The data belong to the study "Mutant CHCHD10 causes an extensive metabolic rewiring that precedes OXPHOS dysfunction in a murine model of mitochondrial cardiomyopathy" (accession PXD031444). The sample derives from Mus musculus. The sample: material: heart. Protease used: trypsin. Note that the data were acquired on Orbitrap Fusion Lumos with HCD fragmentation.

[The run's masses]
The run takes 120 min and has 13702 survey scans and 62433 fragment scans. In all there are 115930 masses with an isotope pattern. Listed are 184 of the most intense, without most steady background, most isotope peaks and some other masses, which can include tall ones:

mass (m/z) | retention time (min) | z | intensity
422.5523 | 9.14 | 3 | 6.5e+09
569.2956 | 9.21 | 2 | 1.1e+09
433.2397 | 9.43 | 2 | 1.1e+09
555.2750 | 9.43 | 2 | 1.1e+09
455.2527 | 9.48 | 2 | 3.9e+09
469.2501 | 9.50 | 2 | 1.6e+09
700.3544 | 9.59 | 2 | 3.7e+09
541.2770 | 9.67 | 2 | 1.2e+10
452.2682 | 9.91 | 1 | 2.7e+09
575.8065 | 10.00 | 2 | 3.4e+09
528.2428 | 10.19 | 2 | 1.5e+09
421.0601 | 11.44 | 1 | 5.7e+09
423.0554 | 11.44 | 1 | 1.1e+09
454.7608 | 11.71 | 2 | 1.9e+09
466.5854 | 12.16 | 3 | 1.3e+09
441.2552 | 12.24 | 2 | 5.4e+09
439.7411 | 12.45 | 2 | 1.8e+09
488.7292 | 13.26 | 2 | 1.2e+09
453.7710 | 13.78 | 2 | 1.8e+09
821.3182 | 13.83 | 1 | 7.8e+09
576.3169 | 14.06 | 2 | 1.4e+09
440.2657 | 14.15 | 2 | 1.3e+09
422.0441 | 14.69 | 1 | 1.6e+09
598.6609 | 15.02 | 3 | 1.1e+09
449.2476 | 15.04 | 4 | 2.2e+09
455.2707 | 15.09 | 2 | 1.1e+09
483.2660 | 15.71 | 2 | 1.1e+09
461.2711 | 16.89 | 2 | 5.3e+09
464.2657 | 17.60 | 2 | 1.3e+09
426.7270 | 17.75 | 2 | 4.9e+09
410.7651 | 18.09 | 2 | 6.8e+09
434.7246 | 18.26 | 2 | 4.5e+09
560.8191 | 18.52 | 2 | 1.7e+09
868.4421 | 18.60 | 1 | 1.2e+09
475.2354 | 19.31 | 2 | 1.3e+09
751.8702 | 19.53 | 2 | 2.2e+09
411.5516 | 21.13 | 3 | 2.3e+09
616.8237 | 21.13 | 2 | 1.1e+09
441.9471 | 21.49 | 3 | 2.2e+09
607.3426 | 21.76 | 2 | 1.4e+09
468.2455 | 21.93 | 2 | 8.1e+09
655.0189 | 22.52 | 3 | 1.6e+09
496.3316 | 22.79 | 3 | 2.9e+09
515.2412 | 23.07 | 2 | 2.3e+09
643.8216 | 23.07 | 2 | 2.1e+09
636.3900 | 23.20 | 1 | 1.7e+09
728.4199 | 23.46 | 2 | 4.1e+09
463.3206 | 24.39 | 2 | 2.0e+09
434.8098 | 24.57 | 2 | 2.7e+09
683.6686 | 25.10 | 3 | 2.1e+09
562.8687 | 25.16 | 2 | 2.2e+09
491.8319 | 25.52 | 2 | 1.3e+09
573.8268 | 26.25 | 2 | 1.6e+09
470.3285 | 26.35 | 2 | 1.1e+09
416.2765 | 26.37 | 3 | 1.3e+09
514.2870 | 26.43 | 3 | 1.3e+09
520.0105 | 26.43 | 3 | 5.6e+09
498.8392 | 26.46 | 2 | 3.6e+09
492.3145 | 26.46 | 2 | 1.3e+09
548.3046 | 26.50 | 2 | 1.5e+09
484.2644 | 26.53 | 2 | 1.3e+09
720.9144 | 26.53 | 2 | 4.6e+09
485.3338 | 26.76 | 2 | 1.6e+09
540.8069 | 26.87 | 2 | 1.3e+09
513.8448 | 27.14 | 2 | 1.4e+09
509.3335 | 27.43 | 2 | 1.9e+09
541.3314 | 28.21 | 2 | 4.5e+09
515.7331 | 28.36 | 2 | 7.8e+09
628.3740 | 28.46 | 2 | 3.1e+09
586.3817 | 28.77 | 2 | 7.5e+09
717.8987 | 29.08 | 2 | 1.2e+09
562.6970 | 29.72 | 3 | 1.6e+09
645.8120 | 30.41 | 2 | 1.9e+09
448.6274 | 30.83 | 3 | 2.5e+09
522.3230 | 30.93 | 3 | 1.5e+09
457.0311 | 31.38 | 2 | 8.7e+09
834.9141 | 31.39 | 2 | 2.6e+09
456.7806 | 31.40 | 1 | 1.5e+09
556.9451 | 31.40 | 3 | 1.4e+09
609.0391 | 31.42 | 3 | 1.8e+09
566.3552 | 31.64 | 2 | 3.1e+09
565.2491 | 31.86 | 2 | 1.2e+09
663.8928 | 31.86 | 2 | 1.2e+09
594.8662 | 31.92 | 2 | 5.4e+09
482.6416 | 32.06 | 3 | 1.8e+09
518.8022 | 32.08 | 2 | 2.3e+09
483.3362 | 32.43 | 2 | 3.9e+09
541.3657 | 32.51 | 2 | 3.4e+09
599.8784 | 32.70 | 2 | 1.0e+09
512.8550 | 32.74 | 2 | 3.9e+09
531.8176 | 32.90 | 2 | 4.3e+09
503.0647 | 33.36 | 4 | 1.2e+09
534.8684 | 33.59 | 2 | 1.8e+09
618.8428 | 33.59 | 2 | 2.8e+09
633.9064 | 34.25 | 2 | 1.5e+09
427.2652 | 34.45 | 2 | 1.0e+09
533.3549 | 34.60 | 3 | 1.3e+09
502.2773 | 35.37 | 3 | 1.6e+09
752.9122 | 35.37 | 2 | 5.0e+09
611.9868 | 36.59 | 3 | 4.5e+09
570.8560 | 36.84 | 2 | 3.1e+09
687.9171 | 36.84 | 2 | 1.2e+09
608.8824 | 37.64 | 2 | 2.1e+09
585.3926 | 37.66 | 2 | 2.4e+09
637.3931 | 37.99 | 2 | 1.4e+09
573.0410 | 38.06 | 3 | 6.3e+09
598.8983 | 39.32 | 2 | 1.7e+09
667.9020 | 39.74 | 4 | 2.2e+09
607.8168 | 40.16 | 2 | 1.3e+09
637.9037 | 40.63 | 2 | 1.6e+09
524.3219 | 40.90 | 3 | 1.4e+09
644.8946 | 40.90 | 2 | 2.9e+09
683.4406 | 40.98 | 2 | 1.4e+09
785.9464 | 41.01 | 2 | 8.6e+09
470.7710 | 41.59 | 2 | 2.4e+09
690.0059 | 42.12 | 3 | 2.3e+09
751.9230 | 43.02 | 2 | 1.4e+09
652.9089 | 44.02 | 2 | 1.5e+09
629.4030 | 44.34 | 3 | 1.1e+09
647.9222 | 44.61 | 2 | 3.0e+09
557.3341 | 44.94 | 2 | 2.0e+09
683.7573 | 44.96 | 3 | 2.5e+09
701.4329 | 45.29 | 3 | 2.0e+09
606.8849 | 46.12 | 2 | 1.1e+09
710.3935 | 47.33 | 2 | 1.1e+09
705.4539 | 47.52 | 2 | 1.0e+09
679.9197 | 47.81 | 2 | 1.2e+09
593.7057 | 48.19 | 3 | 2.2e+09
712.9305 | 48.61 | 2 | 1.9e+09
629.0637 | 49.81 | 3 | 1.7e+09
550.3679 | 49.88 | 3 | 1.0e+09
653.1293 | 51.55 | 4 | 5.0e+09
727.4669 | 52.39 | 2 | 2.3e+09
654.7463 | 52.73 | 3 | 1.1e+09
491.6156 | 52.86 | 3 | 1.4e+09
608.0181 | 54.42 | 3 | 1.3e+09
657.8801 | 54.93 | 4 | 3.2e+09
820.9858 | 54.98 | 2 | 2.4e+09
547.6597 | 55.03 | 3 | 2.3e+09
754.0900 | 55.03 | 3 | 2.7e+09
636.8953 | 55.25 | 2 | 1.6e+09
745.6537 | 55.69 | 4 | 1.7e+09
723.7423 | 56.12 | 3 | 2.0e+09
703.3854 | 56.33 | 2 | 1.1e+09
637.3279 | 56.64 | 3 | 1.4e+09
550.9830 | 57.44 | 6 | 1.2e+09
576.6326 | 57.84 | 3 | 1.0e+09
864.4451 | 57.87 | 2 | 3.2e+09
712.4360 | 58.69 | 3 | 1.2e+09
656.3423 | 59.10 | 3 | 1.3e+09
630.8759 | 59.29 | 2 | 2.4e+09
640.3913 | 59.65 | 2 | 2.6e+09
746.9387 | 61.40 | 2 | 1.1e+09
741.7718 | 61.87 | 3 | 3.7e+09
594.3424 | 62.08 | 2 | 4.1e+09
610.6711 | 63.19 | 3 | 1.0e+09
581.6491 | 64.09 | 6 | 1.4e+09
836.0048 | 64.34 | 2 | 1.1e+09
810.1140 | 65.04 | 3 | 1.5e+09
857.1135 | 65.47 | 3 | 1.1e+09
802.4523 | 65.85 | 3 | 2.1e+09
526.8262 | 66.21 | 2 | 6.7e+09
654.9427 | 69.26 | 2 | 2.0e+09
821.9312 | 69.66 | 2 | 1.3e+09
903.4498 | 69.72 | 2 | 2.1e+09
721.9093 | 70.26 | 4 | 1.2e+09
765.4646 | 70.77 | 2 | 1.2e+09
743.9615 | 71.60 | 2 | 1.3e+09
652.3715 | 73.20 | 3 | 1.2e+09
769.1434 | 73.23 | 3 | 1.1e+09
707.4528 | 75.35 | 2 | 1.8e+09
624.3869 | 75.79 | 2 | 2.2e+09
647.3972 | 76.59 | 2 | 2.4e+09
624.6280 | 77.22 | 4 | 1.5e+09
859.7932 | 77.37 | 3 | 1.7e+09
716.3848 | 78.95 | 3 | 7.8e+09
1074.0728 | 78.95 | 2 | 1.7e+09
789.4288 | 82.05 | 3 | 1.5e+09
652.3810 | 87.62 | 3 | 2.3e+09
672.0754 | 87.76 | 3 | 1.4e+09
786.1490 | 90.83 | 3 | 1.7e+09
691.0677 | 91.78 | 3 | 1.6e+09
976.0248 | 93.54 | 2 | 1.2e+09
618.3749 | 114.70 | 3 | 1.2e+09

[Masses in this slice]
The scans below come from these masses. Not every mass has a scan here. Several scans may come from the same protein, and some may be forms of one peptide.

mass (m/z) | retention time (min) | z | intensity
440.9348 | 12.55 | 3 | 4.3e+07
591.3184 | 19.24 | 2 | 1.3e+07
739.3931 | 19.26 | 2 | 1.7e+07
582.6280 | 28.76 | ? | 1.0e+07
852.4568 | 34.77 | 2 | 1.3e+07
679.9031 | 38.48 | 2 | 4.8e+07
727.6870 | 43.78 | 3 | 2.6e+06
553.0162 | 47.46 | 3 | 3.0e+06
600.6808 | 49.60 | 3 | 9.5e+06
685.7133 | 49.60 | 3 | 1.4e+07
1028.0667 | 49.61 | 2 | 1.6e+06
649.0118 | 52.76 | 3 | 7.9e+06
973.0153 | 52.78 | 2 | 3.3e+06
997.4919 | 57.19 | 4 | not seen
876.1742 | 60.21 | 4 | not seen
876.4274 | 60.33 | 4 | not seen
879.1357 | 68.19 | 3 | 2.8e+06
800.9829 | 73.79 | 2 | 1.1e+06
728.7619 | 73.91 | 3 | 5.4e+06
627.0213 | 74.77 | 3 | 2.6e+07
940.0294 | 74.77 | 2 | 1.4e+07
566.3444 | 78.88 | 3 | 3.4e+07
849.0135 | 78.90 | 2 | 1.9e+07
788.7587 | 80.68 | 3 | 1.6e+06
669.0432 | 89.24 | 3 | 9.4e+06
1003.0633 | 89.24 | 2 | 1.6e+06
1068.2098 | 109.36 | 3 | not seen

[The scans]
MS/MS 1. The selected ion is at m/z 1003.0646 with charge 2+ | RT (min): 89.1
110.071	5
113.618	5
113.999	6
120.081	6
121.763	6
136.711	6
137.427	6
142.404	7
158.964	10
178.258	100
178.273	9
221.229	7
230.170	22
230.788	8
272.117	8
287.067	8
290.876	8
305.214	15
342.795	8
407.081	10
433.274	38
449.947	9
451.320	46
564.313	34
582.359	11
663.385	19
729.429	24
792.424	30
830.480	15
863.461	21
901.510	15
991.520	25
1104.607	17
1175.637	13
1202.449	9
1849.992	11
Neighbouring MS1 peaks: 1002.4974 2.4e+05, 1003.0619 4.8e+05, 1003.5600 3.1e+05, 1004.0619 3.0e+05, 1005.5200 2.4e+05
Potential peptides:
* (+304.21)-QMVEAQLATFMK(+304.21) [0.99]
Protein: Protein S100-A9 (S100a9, P31725)
Identified fragments:
y1 451.320
b1 433.274
b2 564.313
b4 792.424
b6 991.520
y3 729.429
b5 863.461
b3 663.385
b7 1104.607
y4 830.480
cleaved tag 305.214
y5 901.510
b8 1175.637
y2 582.359
F immonium 120.081

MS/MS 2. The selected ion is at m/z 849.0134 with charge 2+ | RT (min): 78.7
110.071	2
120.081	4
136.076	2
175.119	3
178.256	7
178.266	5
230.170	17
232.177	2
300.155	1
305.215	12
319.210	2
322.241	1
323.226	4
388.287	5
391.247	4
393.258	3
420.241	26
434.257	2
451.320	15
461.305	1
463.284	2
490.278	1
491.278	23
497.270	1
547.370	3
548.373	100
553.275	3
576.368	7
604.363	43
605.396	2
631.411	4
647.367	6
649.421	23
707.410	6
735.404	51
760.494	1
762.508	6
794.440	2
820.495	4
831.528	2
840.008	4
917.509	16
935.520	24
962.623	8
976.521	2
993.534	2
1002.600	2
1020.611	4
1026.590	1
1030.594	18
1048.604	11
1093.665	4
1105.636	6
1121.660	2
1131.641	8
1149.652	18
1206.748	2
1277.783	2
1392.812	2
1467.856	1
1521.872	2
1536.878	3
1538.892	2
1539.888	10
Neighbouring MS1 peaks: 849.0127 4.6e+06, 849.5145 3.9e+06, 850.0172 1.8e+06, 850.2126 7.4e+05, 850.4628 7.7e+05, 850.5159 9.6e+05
Potential peptides:
* (+304.21)-DALMISLTPK(+304.21) [0.99]
Protein: Ig gamma-3 chain C region (P03987)
Identified fragments:
y2 548.373
b4 735.404
b3 604.363
b1 420.241
b6 935.520
y3 649.421
b2 491.278
b8 1149.652
b7-H2O 1030.594
b6-H2O 917.509
y1 451.320
cleaved tag 305.215
b7 1048.604
y6 962.623
b8-H2O 1131.641
a3 576.368
a4 707.410
y4 762.508
y7 1093.665
y3-H2O 631.411
a7 1020.611
p-H2O^2+ 840.008
y5-H2O 831.528
a8 1121.660
y9 1277.783
a2 463.284
y8 1206.748

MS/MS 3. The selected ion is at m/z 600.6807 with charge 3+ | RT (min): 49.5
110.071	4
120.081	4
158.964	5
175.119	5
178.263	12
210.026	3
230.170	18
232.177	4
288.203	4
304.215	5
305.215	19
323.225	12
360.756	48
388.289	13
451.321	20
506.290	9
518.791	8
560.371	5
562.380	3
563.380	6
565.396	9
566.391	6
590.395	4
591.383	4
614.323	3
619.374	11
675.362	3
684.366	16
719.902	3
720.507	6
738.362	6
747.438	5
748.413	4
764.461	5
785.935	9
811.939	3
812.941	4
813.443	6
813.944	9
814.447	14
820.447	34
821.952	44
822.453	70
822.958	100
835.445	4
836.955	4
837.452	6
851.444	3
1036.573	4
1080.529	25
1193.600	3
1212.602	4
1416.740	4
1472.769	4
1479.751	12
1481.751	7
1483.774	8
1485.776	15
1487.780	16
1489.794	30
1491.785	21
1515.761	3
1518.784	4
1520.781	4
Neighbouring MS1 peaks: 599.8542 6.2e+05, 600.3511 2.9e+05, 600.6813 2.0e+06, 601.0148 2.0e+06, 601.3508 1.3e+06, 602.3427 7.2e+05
Potential peptides:
* (+304.21)-MNGMLLNDRK(+304.21) [0.60]
* anything else [0.40]
Protein: Polyadenylate-binding protein (Pabpc4, Q6PHQ9) (or a close relative), if the peptide is right
Identified fragments:
y1 451.321
cleaved tag 305.215
b4 738.362
y2^2+ 304.215
y2-NH3 590.395
b8 1193.600
b5 851.444

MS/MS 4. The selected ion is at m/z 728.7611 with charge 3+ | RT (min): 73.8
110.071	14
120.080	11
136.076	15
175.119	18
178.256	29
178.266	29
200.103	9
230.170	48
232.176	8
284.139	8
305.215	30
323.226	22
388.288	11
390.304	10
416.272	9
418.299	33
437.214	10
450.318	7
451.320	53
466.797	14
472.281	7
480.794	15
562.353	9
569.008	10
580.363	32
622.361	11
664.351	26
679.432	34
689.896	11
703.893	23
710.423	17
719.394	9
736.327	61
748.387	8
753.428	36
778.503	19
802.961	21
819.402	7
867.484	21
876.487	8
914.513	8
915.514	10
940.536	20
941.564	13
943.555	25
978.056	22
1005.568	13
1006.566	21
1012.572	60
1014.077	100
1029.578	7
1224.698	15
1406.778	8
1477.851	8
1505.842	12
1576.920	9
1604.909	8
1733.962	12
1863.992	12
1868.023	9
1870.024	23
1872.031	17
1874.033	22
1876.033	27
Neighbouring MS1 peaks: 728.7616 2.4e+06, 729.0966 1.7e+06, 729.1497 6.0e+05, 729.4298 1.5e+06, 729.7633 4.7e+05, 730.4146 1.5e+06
Potential peptides:
* (+304.21)-ISGLREPWYVVEK(+304.21) [0.99]
Protein: Mitochondrial tRNA-specific 2-thiouridylase 1 (Trmu, Q9DAT5)
Identified fragments:
y1 451.320
b10^2+ 753.428
y3 679.432
b1 418.299
y2 580.363
cleaved tag 305.215
b6-NH3 943.555
b9^2+ 703.893
b12^2+ 867.484
b11^2+ 802.961
y4 778.503
Y immonium 136.076
y7 1224.698
b6^2+ 480.794
y5 941.564
b12 1733.962
b10 1505.842
b8^2+ 622.361
a1 390.304
b3 562.353
b5^2+ 416.272
a11 1576.920
a10 1477.851
b11 1604.909
b9 1406.778
b6-NH3^2+ 472.281

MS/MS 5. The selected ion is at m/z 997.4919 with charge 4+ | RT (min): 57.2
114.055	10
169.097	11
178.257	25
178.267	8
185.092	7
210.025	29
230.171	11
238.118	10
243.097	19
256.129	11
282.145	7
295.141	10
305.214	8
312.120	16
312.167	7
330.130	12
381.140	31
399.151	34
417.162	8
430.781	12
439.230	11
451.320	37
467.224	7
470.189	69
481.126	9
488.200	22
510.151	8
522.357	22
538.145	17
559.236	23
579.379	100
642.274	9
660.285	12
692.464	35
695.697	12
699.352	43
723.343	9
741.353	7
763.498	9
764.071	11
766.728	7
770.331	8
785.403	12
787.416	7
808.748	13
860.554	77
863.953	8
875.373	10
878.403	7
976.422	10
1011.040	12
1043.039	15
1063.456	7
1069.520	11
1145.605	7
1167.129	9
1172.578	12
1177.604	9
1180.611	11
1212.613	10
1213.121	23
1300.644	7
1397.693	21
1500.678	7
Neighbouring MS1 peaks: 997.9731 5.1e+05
Potential peptides: unidentified

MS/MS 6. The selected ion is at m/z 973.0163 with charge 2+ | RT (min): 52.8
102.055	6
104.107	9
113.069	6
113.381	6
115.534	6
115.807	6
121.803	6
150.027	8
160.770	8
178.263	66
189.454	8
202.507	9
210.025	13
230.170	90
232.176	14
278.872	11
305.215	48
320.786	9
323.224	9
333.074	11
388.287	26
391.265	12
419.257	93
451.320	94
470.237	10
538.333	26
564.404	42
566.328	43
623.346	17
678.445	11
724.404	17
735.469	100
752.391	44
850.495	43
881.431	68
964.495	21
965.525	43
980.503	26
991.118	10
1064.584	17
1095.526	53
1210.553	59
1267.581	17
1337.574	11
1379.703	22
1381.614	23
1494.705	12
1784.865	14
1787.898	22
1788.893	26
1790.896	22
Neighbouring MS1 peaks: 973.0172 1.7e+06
Potential peptides:
* (+304.21)-NFGEEVDDGNLK(+304.21) [0.99]
Protein: Polyadenylate-binding protein (Pabpc4, Q6PHQ9)
Identified fragments:
y4 735.469
y1 451.320
b1 419.257
b5 881.431
b8 1210.553
b7 1095.526
cleaved tag 305.215
b4 752.391
b2 566.328
y6 965.525
y5 850.495
y2 564.404
a2 538.333
b6 980.503
b10 1381.614
y10 1379.703
p-NH3^2+ 964.495
b3 623.346
b9 1267.581
y7 1064.584
a1 391.265
b11 1494.705
y3 678.445
E immonium 102.055

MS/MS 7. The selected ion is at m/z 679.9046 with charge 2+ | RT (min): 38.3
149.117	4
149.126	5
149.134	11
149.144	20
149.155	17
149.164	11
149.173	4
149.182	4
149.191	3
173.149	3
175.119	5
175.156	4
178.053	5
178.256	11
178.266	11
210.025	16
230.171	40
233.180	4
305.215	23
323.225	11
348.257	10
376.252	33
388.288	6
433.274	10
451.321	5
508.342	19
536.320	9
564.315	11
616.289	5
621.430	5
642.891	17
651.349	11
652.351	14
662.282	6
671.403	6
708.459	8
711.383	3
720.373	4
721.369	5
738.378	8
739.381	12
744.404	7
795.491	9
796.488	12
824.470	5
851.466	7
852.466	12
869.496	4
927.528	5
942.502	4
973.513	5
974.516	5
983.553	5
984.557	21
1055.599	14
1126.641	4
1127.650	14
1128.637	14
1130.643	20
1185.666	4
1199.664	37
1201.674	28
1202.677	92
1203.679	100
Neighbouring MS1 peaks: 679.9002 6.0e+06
Potential peptides:
* (+304.21)-AGMSSLK(+304.21)G [0.99]
Protein: T-complex protein 1 subunit zeta (Cct6a, P80317)
Identified fragments:
b1 376.252
cleaved tag 305.215
y2 508.342
b3 564.315
b4 651.349
a1 348.257
b2 433.274
y5 795.491
a3 536.320
b5 738.378
y4 708.459
b6 851.466
y3 621.430
y7 983.553
b5-H2O 720.373

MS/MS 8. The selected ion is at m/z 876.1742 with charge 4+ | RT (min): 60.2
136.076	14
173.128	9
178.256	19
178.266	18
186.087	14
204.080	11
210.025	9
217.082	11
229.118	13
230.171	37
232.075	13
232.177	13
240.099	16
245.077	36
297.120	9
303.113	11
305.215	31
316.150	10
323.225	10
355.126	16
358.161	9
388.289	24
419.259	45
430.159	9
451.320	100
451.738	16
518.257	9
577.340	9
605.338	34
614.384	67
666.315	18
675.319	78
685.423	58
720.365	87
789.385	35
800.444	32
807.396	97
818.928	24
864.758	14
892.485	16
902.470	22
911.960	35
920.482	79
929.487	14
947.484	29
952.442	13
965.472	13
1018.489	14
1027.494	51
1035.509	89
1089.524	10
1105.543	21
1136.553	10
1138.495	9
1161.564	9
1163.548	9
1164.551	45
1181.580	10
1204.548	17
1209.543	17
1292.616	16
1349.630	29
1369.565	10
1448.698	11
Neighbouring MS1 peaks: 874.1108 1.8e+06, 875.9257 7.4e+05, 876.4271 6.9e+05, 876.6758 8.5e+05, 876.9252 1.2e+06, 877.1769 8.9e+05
Potential peptides:
* (+304.21)-NWDSLDEQGVC(+57.02)AADK(+304.21)DC(+57.02)EDAYK(+304.21) [0.99]
Protein: Mitochondrial tRNA-specific 2-thiouridylase 1 (Trmu, Q9DAT5)
Identified fragments:
y1 451.320
b4 807.396
b6 1035.509
b3 720.365
b5 920.482
y2 614.384
y3 685.423
y12^2+ 1027.494
b1 419.259
b7 1164.551
int. DE 245.077
b4-H2O 789.385
y10^2+ 911.960
b2 605.338
y4 800.444
cleaved tag 305.215
y11^2+ 947.484
b9 1349.630
y8^2+ 818.928
b5-H2O 902.470
y14^2+ 1105.543
y7 1204.548
b8 1292.616
a5 892.485
Y immonium 136.076
y5 929.487
int. QG 186.087
b6-NH3 1018.489
int. LD 229.118
int. C(+57.02)A 232.075
int. DE-CO 217.082
int. C(+57.02)A-CO 204.080
int. C(+57.02)AA 303.113
b10 1448.698
int. DSL 316.150
y6 1089.524
a7 1136.553
a2 577.340
int. DEQG 430.159
int. LDE 358.161

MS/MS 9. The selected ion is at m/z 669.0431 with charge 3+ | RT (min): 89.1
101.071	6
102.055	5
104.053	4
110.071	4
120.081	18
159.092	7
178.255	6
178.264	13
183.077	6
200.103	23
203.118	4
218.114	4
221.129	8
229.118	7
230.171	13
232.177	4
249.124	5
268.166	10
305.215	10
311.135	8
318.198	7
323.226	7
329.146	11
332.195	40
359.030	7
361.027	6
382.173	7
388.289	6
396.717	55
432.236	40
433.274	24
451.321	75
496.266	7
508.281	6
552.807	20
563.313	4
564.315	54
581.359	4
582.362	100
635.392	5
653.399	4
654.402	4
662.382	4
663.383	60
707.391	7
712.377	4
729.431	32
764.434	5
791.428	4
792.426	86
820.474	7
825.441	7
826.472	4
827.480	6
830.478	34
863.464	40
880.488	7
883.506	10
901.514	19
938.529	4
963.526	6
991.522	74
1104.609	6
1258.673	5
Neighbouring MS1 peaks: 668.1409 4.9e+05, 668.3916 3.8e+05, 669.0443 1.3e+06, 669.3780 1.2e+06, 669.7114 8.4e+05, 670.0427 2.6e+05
Same neutral mass as scan 1, in a different charge state and at about the same time. Shared peaks include scan 1's b5, b6, b7, y1, y2, y3, y4 and y5.
Potential peptides:
* (+304.21)-QMVEAQLATFMK(+304.21) [0.99]
Protein: Protein S100-A9 (S100a9, P31725)
Identified fragments:
y2 582.362
b4 792.426
y1 451.321
b6 991.522
b3 663.383
b2 564.315
b5 863.464
y4 830.478
y3 729.431
b1 433.274
int. AQ 200.103
y5 901.514
F immonium 120.081
int. EAQ 329.146
y5-H2O 883.506
cleaved tag 305.215
int. EAQ-H2O 311.135
int. TF-CO 221.129
int. VE 229.118
b7 1104.609
Q immonium 101.071
a6 963.526
b9-H2O 1258.673
E immonium 102.055
a4 764.434
a3 635.392
int. TF 249.124
M immonium 104.053

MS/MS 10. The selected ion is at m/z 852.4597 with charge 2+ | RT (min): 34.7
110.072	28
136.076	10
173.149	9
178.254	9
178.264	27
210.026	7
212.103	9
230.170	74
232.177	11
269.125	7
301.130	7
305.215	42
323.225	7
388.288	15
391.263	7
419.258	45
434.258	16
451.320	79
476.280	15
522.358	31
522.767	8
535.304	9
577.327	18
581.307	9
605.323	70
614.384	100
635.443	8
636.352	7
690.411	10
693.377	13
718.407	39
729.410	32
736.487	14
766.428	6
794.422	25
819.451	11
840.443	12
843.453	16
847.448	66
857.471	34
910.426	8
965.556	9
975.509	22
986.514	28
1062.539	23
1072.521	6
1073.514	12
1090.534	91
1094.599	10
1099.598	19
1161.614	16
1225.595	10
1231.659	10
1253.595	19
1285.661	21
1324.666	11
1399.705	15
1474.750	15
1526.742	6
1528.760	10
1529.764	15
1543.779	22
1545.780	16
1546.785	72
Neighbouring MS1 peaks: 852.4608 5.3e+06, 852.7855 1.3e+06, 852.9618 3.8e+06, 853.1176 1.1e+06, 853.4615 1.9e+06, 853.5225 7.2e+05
Potential peptides:
* (+304.21)-NGELEQDYK(+304.21) [0.99]
Protein: Ig gamma-3 chain C region (P03987)
Identified fragments:
y2 614.384
b7 1090.534
y1 451.320
b3 605.323
b5 847.448
b1 419.258
cleaved tag 305.215
b4 718.407
y4 857.471
y3 729.410
y5 986.514
a7 1062.539
b6 975.509
y8 1285.661
y6 1099.598
b8 1253.595
a3 577.327
p-H2O^2+ 843.453
b2 476.280
y4-NH3 840.443
b7-NH3 1073.514
a5 819.451
Y immonium 136.076
a4 690.411
a1 391.263
b7-H2O 1072.521

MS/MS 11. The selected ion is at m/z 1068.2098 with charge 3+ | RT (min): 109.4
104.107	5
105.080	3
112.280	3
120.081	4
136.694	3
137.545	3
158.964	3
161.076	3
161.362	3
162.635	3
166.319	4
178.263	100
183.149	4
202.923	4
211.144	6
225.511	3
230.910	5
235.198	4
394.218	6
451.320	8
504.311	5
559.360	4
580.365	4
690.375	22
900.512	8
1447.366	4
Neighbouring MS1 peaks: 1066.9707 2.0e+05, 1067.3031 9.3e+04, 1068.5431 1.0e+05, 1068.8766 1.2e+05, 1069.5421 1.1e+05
Potential peptides:
* (+304.21)-AAGADPLVENFEPLYDLDDSWEK(+304.21) [0.60]
* anything else [0.40]
Protein: Nuclear factor NF-kappa-B p105 subunit (Nfkb1, P25799), if the peptide is right
Identified fragments:
b5 690.375
b7 900.512
y1 451.320
b3 504.311
y2 580.365
F immonium 120.081

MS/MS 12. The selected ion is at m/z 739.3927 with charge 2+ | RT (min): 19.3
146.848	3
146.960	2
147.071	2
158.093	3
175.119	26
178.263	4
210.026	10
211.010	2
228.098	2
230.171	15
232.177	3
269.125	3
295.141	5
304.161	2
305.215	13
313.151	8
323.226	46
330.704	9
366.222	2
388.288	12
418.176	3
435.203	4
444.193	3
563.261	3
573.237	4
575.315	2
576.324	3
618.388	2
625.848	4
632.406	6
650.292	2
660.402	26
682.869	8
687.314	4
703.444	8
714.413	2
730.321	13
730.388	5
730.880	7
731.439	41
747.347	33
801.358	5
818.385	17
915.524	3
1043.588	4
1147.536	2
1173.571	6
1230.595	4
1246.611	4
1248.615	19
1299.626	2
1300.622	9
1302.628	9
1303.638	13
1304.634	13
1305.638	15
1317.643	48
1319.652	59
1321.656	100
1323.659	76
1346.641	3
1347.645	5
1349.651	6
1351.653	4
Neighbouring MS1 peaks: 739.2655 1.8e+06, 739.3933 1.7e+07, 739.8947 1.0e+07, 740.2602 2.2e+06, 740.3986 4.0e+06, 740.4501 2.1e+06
Potential peptides:
* (+42.01)-ANK(+304.21)APSQMER [0.99]
Protein: Protein S100-A9 (S100a9, P31725)
Identified fragments:
b4 731.439
y6 747.347
b3 660.402
y1 175.119
y7 818.385
cleaved tag 305.215
y6-NH3 730.321
y9^2+ 682.869
int. PSQ 313.151
a4 703.444
p-NH3^2+ 730.880
a3 632.406
int. PSQ-H2O 295.141
p-H2O^2+ 730.388
y7-NH3 801.358
y8^2+ 625.848
b7 1043.588
int. PSQME 573.237
y3 435.203
int. PSQM 444.193
y4 563.261
y3-NH3 418.176
b6 915.524
y1-NH3 158.093
y2 304.161
y5 650.292
b2 228.098
int. NK(+304.21)A 618.388
b4-NH3 714.413

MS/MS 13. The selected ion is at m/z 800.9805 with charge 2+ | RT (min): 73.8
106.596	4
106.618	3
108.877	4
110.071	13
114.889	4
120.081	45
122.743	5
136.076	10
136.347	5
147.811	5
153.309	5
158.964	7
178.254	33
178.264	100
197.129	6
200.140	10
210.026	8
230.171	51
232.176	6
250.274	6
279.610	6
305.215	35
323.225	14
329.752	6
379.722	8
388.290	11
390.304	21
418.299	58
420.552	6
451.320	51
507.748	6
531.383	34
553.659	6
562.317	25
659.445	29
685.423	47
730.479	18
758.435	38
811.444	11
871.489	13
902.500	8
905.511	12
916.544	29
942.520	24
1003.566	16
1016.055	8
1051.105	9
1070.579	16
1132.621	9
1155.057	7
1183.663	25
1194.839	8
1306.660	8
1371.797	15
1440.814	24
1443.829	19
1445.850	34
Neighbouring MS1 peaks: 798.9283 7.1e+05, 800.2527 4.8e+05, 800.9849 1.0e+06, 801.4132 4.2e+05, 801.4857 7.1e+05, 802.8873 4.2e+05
Potential peptides:
* (+304.21)-LLQAADSFK(+304.21) [0.99]
Protein: Mitochondrial tRNA-specific 2-thiouridylase 1 (Trmu, Q9DAT5)
Identified fragments:
b1 418.299
y1 451.320
y3 685.423
F immonium 120.081
cleaved tag 305.215
b2 531.383
b3 659.445
b6 916.544
y8 1183.663
y6 942.520
a1 390.304
b4 730.479
y7 1070.579
b7 1003.566
y5 871.489
b8-H2O 1132.621

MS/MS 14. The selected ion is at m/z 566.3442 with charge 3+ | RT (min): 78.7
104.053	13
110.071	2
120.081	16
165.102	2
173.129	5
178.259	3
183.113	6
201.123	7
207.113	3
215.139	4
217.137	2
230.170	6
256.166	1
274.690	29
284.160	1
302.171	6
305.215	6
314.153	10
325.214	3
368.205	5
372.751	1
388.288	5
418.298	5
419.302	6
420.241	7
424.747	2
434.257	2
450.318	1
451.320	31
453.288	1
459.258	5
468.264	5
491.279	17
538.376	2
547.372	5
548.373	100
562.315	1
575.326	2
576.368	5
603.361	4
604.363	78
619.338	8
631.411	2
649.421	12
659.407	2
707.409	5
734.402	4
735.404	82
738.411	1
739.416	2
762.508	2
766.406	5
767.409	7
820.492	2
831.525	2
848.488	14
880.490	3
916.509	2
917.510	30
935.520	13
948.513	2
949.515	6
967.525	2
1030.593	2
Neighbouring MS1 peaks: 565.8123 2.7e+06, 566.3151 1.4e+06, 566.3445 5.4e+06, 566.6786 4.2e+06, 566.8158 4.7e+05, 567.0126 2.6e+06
Same neutral mass as scan 2, in a different charge state and at about the same time. The peaks in common include scan 2's b2, b3, b4, b6, y1, y2, y3 and y4.
Potential peptides:
* (+304.21)-DALMISLTPK(+304.21) [0.99]
Protein: Ig gamma-3 chain C region (P03987)
Identified fragments:
y2 548.373
b4 735.404
b3 604.363
y1 451.320
b6-H2O 917.510
y2^2+ 274.690
b2 491.279
b5 848.488
M immonium 104.053
b6 935.520
y3 649.421
int. IS 201.123
b1 420.241
int. IS-H2O 183.113
cleaved tag 305.215
int. SLT 302.171
int. IS-CO 173.129
a3 576.368
a4 707.409
int. LT 215.139
y3^2+ 325.214
y3-H2O 631.411
y5-H2O 831.525
b7-H2O 1030.593
a5 820.492
y4 762.508
y4-H2O^2+ 372.751
int. SLT-H2O 284.160

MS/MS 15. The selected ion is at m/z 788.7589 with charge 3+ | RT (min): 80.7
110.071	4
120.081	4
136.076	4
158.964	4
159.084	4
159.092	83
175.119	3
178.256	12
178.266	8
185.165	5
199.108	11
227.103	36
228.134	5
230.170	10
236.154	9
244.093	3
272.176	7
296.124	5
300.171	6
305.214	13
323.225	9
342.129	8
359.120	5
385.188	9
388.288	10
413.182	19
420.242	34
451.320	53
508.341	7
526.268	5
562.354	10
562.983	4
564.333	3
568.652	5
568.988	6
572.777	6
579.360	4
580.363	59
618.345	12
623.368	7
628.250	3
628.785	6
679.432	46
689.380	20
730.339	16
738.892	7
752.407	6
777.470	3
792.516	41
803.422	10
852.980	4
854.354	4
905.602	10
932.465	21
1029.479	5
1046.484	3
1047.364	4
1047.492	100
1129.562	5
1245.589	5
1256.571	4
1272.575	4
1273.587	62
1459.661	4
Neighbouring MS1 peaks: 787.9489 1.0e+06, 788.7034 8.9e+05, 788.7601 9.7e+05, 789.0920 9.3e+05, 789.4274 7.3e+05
Potential peptides:
* (+304.21)-DPTANEDPEWILVEK(+304.21) [0.99]
Protein: Reticulocalbin-2 (Rcn2, Q8BP92)
Identified fragments:
b7 1047.492
W immonium 159.092
b9 1273.587
y2 580.363
y1 451.320
y3 679.432
y4 792.516
int. PE 227.103
b1 420.242
b6 932.465
b4 689.380
int. PEW 413.182
cleaved tag 305.214
b3 618.345
int. PT 199.108
y5 905.602
b5 803.422
y2-H2O 562.354
int. EDP 342.129
int. WI-CO 272.176
int. WI 300.171
int. NED 359.120
int. PEWI 526.268
b7-H2O 1029.479
a9 1245.589
b10 1459.661
b9-NH3 1256.571
int. NE 244.093

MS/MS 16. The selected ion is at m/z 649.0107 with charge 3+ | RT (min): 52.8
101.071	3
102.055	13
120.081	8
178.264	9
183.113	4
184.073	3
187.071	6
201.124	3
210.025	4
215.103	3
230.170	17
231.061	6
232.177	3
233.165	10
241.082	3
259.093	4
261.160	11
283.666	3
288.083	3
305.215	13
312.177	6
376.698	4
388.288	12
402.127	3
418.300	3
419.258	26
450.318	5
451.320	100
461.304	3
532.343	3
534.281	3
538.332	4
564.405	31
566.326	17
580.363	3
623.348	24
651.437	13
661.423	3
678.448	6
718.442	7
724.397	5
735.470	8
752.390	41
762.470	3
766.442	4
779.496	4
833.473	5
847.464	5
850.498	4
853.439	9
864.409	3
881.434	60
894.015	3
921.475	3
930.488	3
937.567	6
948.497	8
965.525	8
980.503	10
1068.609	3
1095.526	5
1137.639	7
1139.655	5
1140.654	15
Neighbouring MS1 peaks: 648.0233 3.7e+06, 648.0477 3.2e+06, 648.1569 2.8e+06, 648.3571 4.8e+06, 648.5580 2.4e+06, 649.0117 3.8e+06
The same neutral mass as scan 6, at another charge and at about the same time. The peaks in common include that scan's b6, b7, y1, y2, y3, y4, y5 and y6.
Potential peptides:
* (+304.21)-NFGEEVDDGNLK(+304.21) [0.99]
Protein: Polyadenylate-binding protein (Pabpc4, Q6PHQ9)
Identified fragments:
y1 451.320
b5 881.434
b4 752.390
y2 564.405
b1 419.258
b3 623.348
b2 566.326
cleaved tag 305.215
E immonium 102.055
b6 980.503
a5 853.439
y4 735.470
y6-NH3 948.497
y6 965.525
F immonium 120.081
y4-NH3 718.442
int. DD 231.061
y3 678.448
int. GE 187.071
y5-NH3 833.473
a4 724.397
b7 1095.526
int. EE 259.093
y5 850.498
a2 538.332
int. EE-H2O 241.082
y3-NH3 661.423
int. VD 215.103
int. DDG 288.083
int. DDGN 402.127
b5-NH3 864.409

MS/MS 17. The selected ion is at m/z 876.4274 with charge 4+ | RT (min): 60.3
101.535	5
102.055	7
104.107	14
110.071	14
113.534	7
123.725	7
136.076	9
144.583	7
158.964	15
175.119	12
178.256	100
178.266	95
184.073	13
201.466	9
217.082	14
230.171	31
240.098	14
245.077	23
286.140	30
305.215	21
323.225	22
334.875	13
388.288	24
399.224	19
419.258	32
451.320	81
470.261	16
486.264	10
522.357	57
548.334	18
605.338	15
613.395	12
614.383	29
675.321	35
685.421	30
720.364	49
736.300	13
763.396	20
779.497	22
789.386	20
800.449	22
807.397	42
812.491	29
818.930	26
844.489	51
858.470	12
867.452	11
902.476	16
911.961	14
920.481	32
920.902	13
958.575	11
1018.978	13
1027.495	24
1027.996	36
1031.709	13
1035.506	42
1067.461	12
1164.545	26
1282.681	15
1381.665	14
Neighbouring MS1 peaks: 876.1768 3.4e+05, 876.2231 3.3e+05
Potential peptides:
* (+304.21)-NWDSLDEQGVC(+57.02)AADK(+304.21)DC(+57.02)EDAYK(+304.21) isolated at M+1 [0.99]
Protein: Mitochondrial tRNA-specific 2-thiouridylase 1 (Trmu, Q9DAT5)
Identified fragments:
y1 451.320
b3 720.364
b6 1035.506
b4 807.397
y12^2+ isotope 1027.996
b1 419.258
b5 920.481
y3 685.421
y2 614.383
b7 1164.545
y8^2+ 818.930
y12^2+ 1027.495
y4 800.449
cleaved tag 305.215
b4-H2O 789.386
b5-H2O 902.476
b2 605.338
y10^2+ 911.961
y12-NH3^2+ 1018.978
Y immonium 136.076
E immonium 102.055

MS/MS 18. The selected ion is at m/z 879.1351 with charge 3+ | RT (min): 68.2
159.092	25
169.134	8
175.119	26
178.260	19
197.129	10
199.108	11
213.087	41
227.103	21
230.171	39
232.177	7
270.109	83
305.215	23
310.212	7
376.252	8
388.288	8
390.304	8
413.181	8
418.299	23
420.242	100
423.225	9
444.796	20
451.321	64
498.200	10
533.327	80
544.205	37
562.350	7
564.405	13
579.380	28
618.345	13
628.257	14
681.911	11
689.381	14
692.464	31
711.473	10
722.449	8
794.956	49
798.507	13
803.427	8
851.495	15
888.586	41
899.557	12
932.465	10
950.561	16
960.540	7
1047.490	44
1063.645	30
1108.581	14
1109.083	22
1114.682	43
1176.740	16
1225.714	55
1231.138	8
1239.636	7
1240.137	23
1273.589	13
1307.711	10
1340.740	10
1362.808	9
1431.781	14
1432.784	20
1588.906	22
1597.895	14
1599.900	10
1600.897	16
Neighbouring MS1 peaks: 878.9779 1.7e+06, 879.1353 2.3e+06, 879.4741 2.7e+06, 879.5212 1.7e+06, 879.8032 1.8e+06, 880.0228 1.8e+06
Relative to scan 15, the neutral mass is about 271.13 Da heavier. Recurring here: scan 15's b1, b3, b4, b5, b6, b7 and b9. Shifted by that mass: scan 15's y1 to 722.449 (y3 here), y2 to 851.495 (y4 here), y3 to 950.561 (y5 here), y4 to 1063.645 (y6 here).
Potential peptides:
* (+304.21)-DPTANEDPEWILVEK(+304.21)DR [0.99]
Protein: Reticulocalbin-2 (Rcn2, Q8BP92)
Identified fragments:
b1 420.242
y10^2+ 794.956
b7 1047.490
y6 1063.645
y1 175.119
W immonium 159.092
cleaved tag 305.215
y16^2+ isotope 1109.083
y10 1588.906
y5 950.561
y4 851.495
int. PTANED 628.257
b4 689.381
y16^2+ 1108.581
b3 618.345
b9 1273.589
y8^2+ 681.911
b6 932.465
y8 1362.808
b5 803.427
y3 722.449
int. PEW 413.181
b16^2+ 1231.138

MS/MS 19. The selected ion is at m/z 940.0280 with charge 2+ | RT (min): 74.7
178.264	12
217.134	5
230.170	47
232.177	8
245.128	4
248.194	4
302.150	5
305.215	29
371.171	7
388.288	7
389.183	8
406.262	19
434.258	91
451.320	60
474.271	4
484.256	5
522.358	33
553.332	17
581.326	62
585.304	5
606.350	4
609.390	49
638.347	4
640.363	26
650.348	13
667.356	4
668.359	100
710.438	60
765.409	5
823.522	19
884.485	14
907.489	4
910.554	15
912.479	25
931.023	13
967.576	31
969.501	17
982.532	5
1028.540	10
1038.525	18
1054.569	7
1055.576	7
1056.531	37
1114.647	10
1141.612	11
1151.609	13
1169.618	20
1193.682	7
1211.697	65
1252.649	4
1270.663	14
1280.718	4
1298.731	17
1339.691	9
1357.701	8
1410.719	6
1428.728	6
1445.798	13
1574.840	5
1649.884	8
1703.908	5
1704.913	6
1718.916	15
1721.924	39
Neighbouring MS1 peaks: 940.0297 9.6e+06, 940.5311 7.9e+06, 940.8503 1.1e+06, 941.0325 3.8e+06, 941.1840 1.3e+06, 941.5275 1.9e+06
Potential peptides:
* (+304.21)-EFSPFGSITSAK(+304.21) [0.99]
Protein: Polyadenylate-binding protein (Pabpc4, Q6PHQ9)
Identified fragments:
b3 668.359
b1 434.258
y9 1211.697
b2 581.326
y4 710.438
y1 451.320
y3 609.390
b7 1056.531
y2 522.358
y7 967.576
cleaved tag 305.215
a3 640.363
b5 912.479
b8 1169.618
a1 406.262
y5 823.522
b7-H2O 1038.525
b6 969.501
y10 1298.731
a2 553.332
y6 910.554
a5 884.485
b9 1270.663
p-H2O^2+ 931.023
b3-H2O 650.348
b8-H2O 1151.609
y11 1445.798
a7 1028.540
y8 1114.647
b10-H2O 1339.691
b10 1357.701
int. SPFG 389.183
y9-H2O 1193.682
b11 1428.728
b11-H2O 1410.719
int. PF-CO 217.134
int. PFG 302.150
b4 765.409
b9-H2O 1252.649
y9^2+ 606.350
y10-H2O 1280.718
int. PF 245.128

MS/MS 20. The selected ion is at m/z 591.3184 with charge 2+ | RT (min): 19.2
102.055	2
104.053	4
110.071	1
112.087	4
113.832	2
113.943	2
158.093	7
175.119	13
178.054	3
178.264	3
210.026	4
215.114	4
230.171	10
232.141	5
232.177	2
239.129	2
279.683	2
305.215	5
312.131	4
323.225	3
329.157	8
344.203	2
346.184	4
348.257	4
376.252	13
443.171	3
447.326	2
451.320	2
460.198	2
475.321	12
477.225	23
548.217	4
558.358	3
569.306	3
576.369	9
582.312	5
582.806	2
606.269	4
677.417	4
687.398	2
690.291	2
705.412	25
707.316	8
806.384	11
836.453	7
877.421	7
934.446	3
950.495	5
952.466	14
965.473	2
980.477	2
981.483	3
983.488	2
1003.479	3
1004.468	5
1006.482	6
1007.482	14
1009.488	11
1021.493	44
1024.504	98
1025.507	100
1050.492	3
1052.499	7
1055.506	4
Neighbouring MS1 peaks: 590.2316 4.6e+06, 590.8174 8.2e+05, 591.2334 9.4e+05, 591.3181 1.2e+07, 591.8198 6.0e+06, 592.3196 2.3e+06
Potential peptides:
* (+304.21)-AVTEMNGR [0.99]
Protein: Polyadenylate-binding protein (Pabpc4, Q6PHQ9) (or a close relative)
Identified fragments:
b4 705.412
y4 477.225
y1 175.119
b1 376.252
b2 475.321
y7 806.384
b3 576.369
y6 707.316
y3-NH3 329.157
b5 836.453
y1-NH3 158.093
p-H2O^2+ 582.312
cleaved tag 305.215
y2 232.141
b6 950.495
a1 348.257
y3 346.184
y2-NH3 215.114
M immonium 104.053
R-NH3 immonium 112.087
y5 606.269
a4 677.417
b3-H2O 558.358
y4-NH3 460.198
y6-NH3 690.291
p-NH3^2+ 582.806
b4-H2O 687.398
E immonium 102.055
a2 447.326

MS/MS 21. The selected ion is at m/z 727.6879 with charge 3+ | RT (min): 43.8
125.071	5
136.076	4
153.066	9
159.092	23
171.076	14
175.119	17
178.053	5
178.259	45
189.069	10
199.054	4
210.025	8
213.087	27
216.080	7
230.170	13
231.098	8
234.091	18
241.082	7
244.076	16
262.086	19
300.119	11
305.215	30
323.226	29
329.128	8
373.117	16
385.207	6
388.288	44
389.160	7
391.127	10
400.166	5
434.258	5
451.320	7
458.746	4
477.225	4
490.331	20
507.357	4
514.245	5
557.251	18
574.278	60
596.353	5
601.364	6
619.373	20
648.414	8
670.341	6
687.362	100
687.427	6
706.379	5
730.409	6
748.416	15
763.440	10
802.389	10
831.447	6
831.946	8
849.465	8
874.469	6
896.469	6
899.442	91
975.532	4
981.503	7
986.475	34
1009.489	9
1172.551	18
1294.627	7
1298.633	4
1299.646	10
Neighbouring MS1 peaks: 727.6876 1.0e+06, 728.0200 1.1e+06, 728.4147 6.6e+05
Potential peptides:
* C(+57.02)TEEGK(+304.21)WSPDIPAC(+57.02)AR [0.99]
Protein: Beta-2-glycoprotein 1 (Apoh, Q01339)
Identified fragments:
y6 687.362
y8 899.442
y5 574.278
y9 986.475
cleaved tag 305.215
int. PD 213.087
W immonium 159.092
int. EGK(+304.21) 619.373
int. GK(+304.21) 490.331
b2 262.086
a2 234.091
y10 1172.551
y5-NH3 557.251
y1 175.119
b3-H2O 373.117
b2-H2O 244.076
int. EEGK(+304.21) 748.416
int. SPD 300.119
b3 391.127
y7 802.389
int. GK(+304.21)WS 763.440
b6 1009.489
y12^2+ isotope 831.946
int. TE 231.098
int. PAC(+57.02) 329.128
a6 981.503
y3-NH3 389.160
int. EGK(+304.21)-H2O 601.364
y12^2+ 831.447
y6-NH3 670.341
int. PAC(+57.02)A 400.166
y4 477.225

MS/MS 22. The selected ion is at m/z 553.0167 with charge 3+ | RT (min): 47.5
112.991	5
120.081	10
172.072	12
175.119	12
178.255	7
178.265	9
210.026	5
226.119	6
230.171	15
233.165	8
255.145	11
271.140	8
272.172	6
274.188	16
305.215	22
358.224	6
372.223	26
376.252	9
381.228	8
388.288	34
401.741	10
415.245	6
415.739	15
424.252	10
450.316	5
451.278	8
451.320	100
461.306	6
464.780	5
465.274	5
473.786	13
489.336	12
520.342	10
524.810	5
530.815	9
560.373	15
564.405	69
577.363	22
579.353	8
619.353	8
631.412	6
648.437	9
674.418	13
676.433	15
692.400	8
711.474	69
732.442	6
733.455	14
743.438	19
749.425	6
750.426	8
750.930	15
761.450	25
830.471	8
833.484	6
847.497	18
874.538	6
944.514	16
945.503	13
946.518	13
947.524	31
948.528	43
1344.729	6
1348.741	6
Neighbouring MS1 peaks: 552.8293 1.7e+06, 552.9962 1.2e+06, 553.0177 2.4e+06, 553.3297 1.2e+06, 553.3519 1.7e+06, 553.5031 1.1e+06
Potential peptides:
* K(+304.21)SGVGNVFIK(+304.21) [0.95]
Protein: Polyadenylate-binding protein (Pabpc4, Q6PHQ9)
Identified fragments:
y1 451.320
y3 711.474
y2 564.405
cleaved tag 305.215
b3 577.363
b6 847.497
b4 676.433
b6-NH3^2+ 415.739
b5 733.455
b7^2+ 473.786
int. GN 172.072
F immonium 120.081
b2 520.342
b6^2+ 424.252
a4 648.437
int. VGN 271.140
b6-NH3 830.471
b6-H2O^2+ 415.245
b5-H2O^2+ 358.224
b7-NH3^2+ 465.274
b7-H2O^2+ 464.780

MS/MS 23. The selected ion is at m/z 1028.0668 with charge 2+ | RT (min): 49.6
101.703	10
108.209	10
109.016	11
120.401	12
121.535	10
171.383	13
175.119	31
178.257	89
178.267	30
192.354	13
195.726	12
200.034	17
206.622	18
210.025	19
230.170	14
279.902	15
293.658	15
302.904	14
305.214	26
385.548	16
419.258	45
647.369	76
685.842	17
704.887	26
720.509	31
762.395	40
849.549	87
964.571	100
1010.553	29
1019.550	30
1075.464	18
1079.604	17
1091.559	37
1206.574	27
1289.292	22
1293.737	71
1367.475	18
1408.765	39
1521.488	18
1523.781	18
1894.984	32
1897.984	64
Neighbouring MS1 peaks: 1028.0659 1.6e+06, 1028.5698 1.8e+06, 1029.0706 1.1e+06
Potential peptides:
* (+304.21)-NLDDTIDDEK(+304.21)LR [0.99]
Protein: Polyadenylate-binding protein (Pabpc4, Q6PHQ9)
Identified fragments:
y5 964.571
y4 849.549
b3 647.369
y8 1293.737
b1 419.258
b4 762.395
y9 1408.765
b7 1091.559
y1 175.119
y3 720.509
p-NH3^2+ 1019.550
b8 1206.574
y9^2+ 704.887
cleaved tag 305.214
y10 1523.781
y6 1079.604

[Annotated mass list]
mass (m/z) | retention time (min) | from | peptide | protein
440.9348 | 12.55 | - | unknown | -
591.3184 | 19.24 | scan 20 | (+304.21)-AVTEMNGR | Pabpc4 (or a close relative)
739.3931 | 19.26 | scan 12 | (+42.01)-ANK(+304.21)APSQMER | S100a9
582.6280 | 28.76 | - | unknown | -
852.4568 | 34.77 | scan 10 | (+304.21)-NGELEQDYK(+304.21) | Ig gamma-3 chain C region (P03987)
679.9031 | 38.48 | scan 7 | (+304.21)-AGMSSLK(+304.21)G | Cct6a
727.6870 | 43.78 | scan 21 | C(+57.02)TEEGK(+304.21)WSPDIPAC(+57.02)AR | Apoh
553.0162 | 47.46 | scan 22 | K(+304.21)SGVGNVFIK(+304.21) | Pabpc4
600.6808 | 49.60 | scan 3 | (+304.21)-MNGMLLNDRK(+304.21) (uncertain) | Pabpc4 (or a close relative), if the peptide is right
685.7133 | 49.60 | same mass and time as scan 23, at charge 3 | (+304.21)-NLDDTIDDEK(+304.21)LR | Pabpc4
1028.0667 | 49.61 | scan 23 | (+304.21)-NLDDTIDDEK(+304.21)LR | Pabpc4
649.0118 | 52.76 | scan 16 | (+304.21)-NFGEEVDDGNLK(+304.21) | Pabpc4
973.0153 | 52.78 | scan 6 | (+304.21)-NFGEEVDDGNLK(+304.21) | Pabpc4
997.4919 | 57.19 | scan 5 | unknown | -
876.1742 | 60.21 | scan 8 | (+304.21)-NWDSLDEQGVC(+57.02)AADK(+304.21)DC(+57.02)EDAYK(+304.21) | Trmu
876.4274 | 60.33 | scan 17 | (+304.21)-NWDSLDEQGVC(+57.02)AADK(+304.21)DC(+57.02)EDAYK(+304.21) isolated at M+1 | Trmu
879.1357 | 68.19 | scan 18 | (+304.21)-DPTANEDPEWILVEK(+304.21)DR | Rcn2
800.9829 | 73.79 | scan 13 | (+304.21)-LLQAADSFK(+304.21) | Trmu
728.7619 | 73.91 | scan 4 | (+304.21)-ISGLREPWYVVEK(+304.21) | Trmu
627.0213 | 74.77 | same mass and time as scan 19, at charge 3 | (+304.21)-EFSPFGSITSAK(+304.21) | Pabpc4
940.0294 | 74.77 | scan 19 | (+304.21)-EFSPFGSITSAK(+304.21) | Pabpc4
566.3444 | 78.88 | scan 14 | (+304.21)-DALMISLTPK(+304.21) | Ig gamma-3 chain C region (P03987)
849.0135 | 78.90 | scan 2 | (+304.21)-DALMISLTPK(+304.21) | Ig gamma-3 chain C region (P03987)
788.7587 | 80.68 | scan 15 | (+304.21)-DPTANEDPEWILVEK(+304.21) | Rcn2
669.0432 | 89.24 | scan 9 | (+304.21)-QMVEAQLATFMK(+304.21) | S100a9
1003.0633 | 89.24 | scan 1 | (+304.21)-QMVEAQLATFMK(+304.21) | S100a9
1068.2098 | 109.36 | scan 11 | (+304.21)-AAGADPLVENFEPLYDLDDSWEK(+304.21) (uncertain) | Nfkb1, if the peptide is right

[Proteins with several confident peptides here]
- Scans 1, 9 and 12: 2 peptides of Protein S100-A9 (S100a9, P31725). These scans cover residues 2-11 and 40-51 of its 113 residues.
- Scans 2, 10 and 14: 2 peptides of Ig gamma-3 chain C region (P03987). These scans cover residues 131-140 and 266-274 of its 398 residues.
- Scans 4, 8, 13 and 17: 3 peptides of Mitochondrial tRNA-specific 2-thiouridylase 1 (Trmu, Q9DAT5). These scans cover residues 38-59, 163-171 and 270-282 of its 417 residues.
- Scans 6, 16, 19, 20, 22 and 23: 5 peptides of Polyadenylate-binding protein (Pabpc4, Q6PHQ9). These scans cover residues 95-104, 197-208, 300-311, 313-324 and 349-356 of its 660 residues. 1 of the peptides could also come from a close relative. Scan 3 may belong here too.
- Scans 15 and 18: 2 peptides of Reticulocalbin-2 (Rcn2, Q8BP92). These scans cover residues 221-237 of its 320 residues.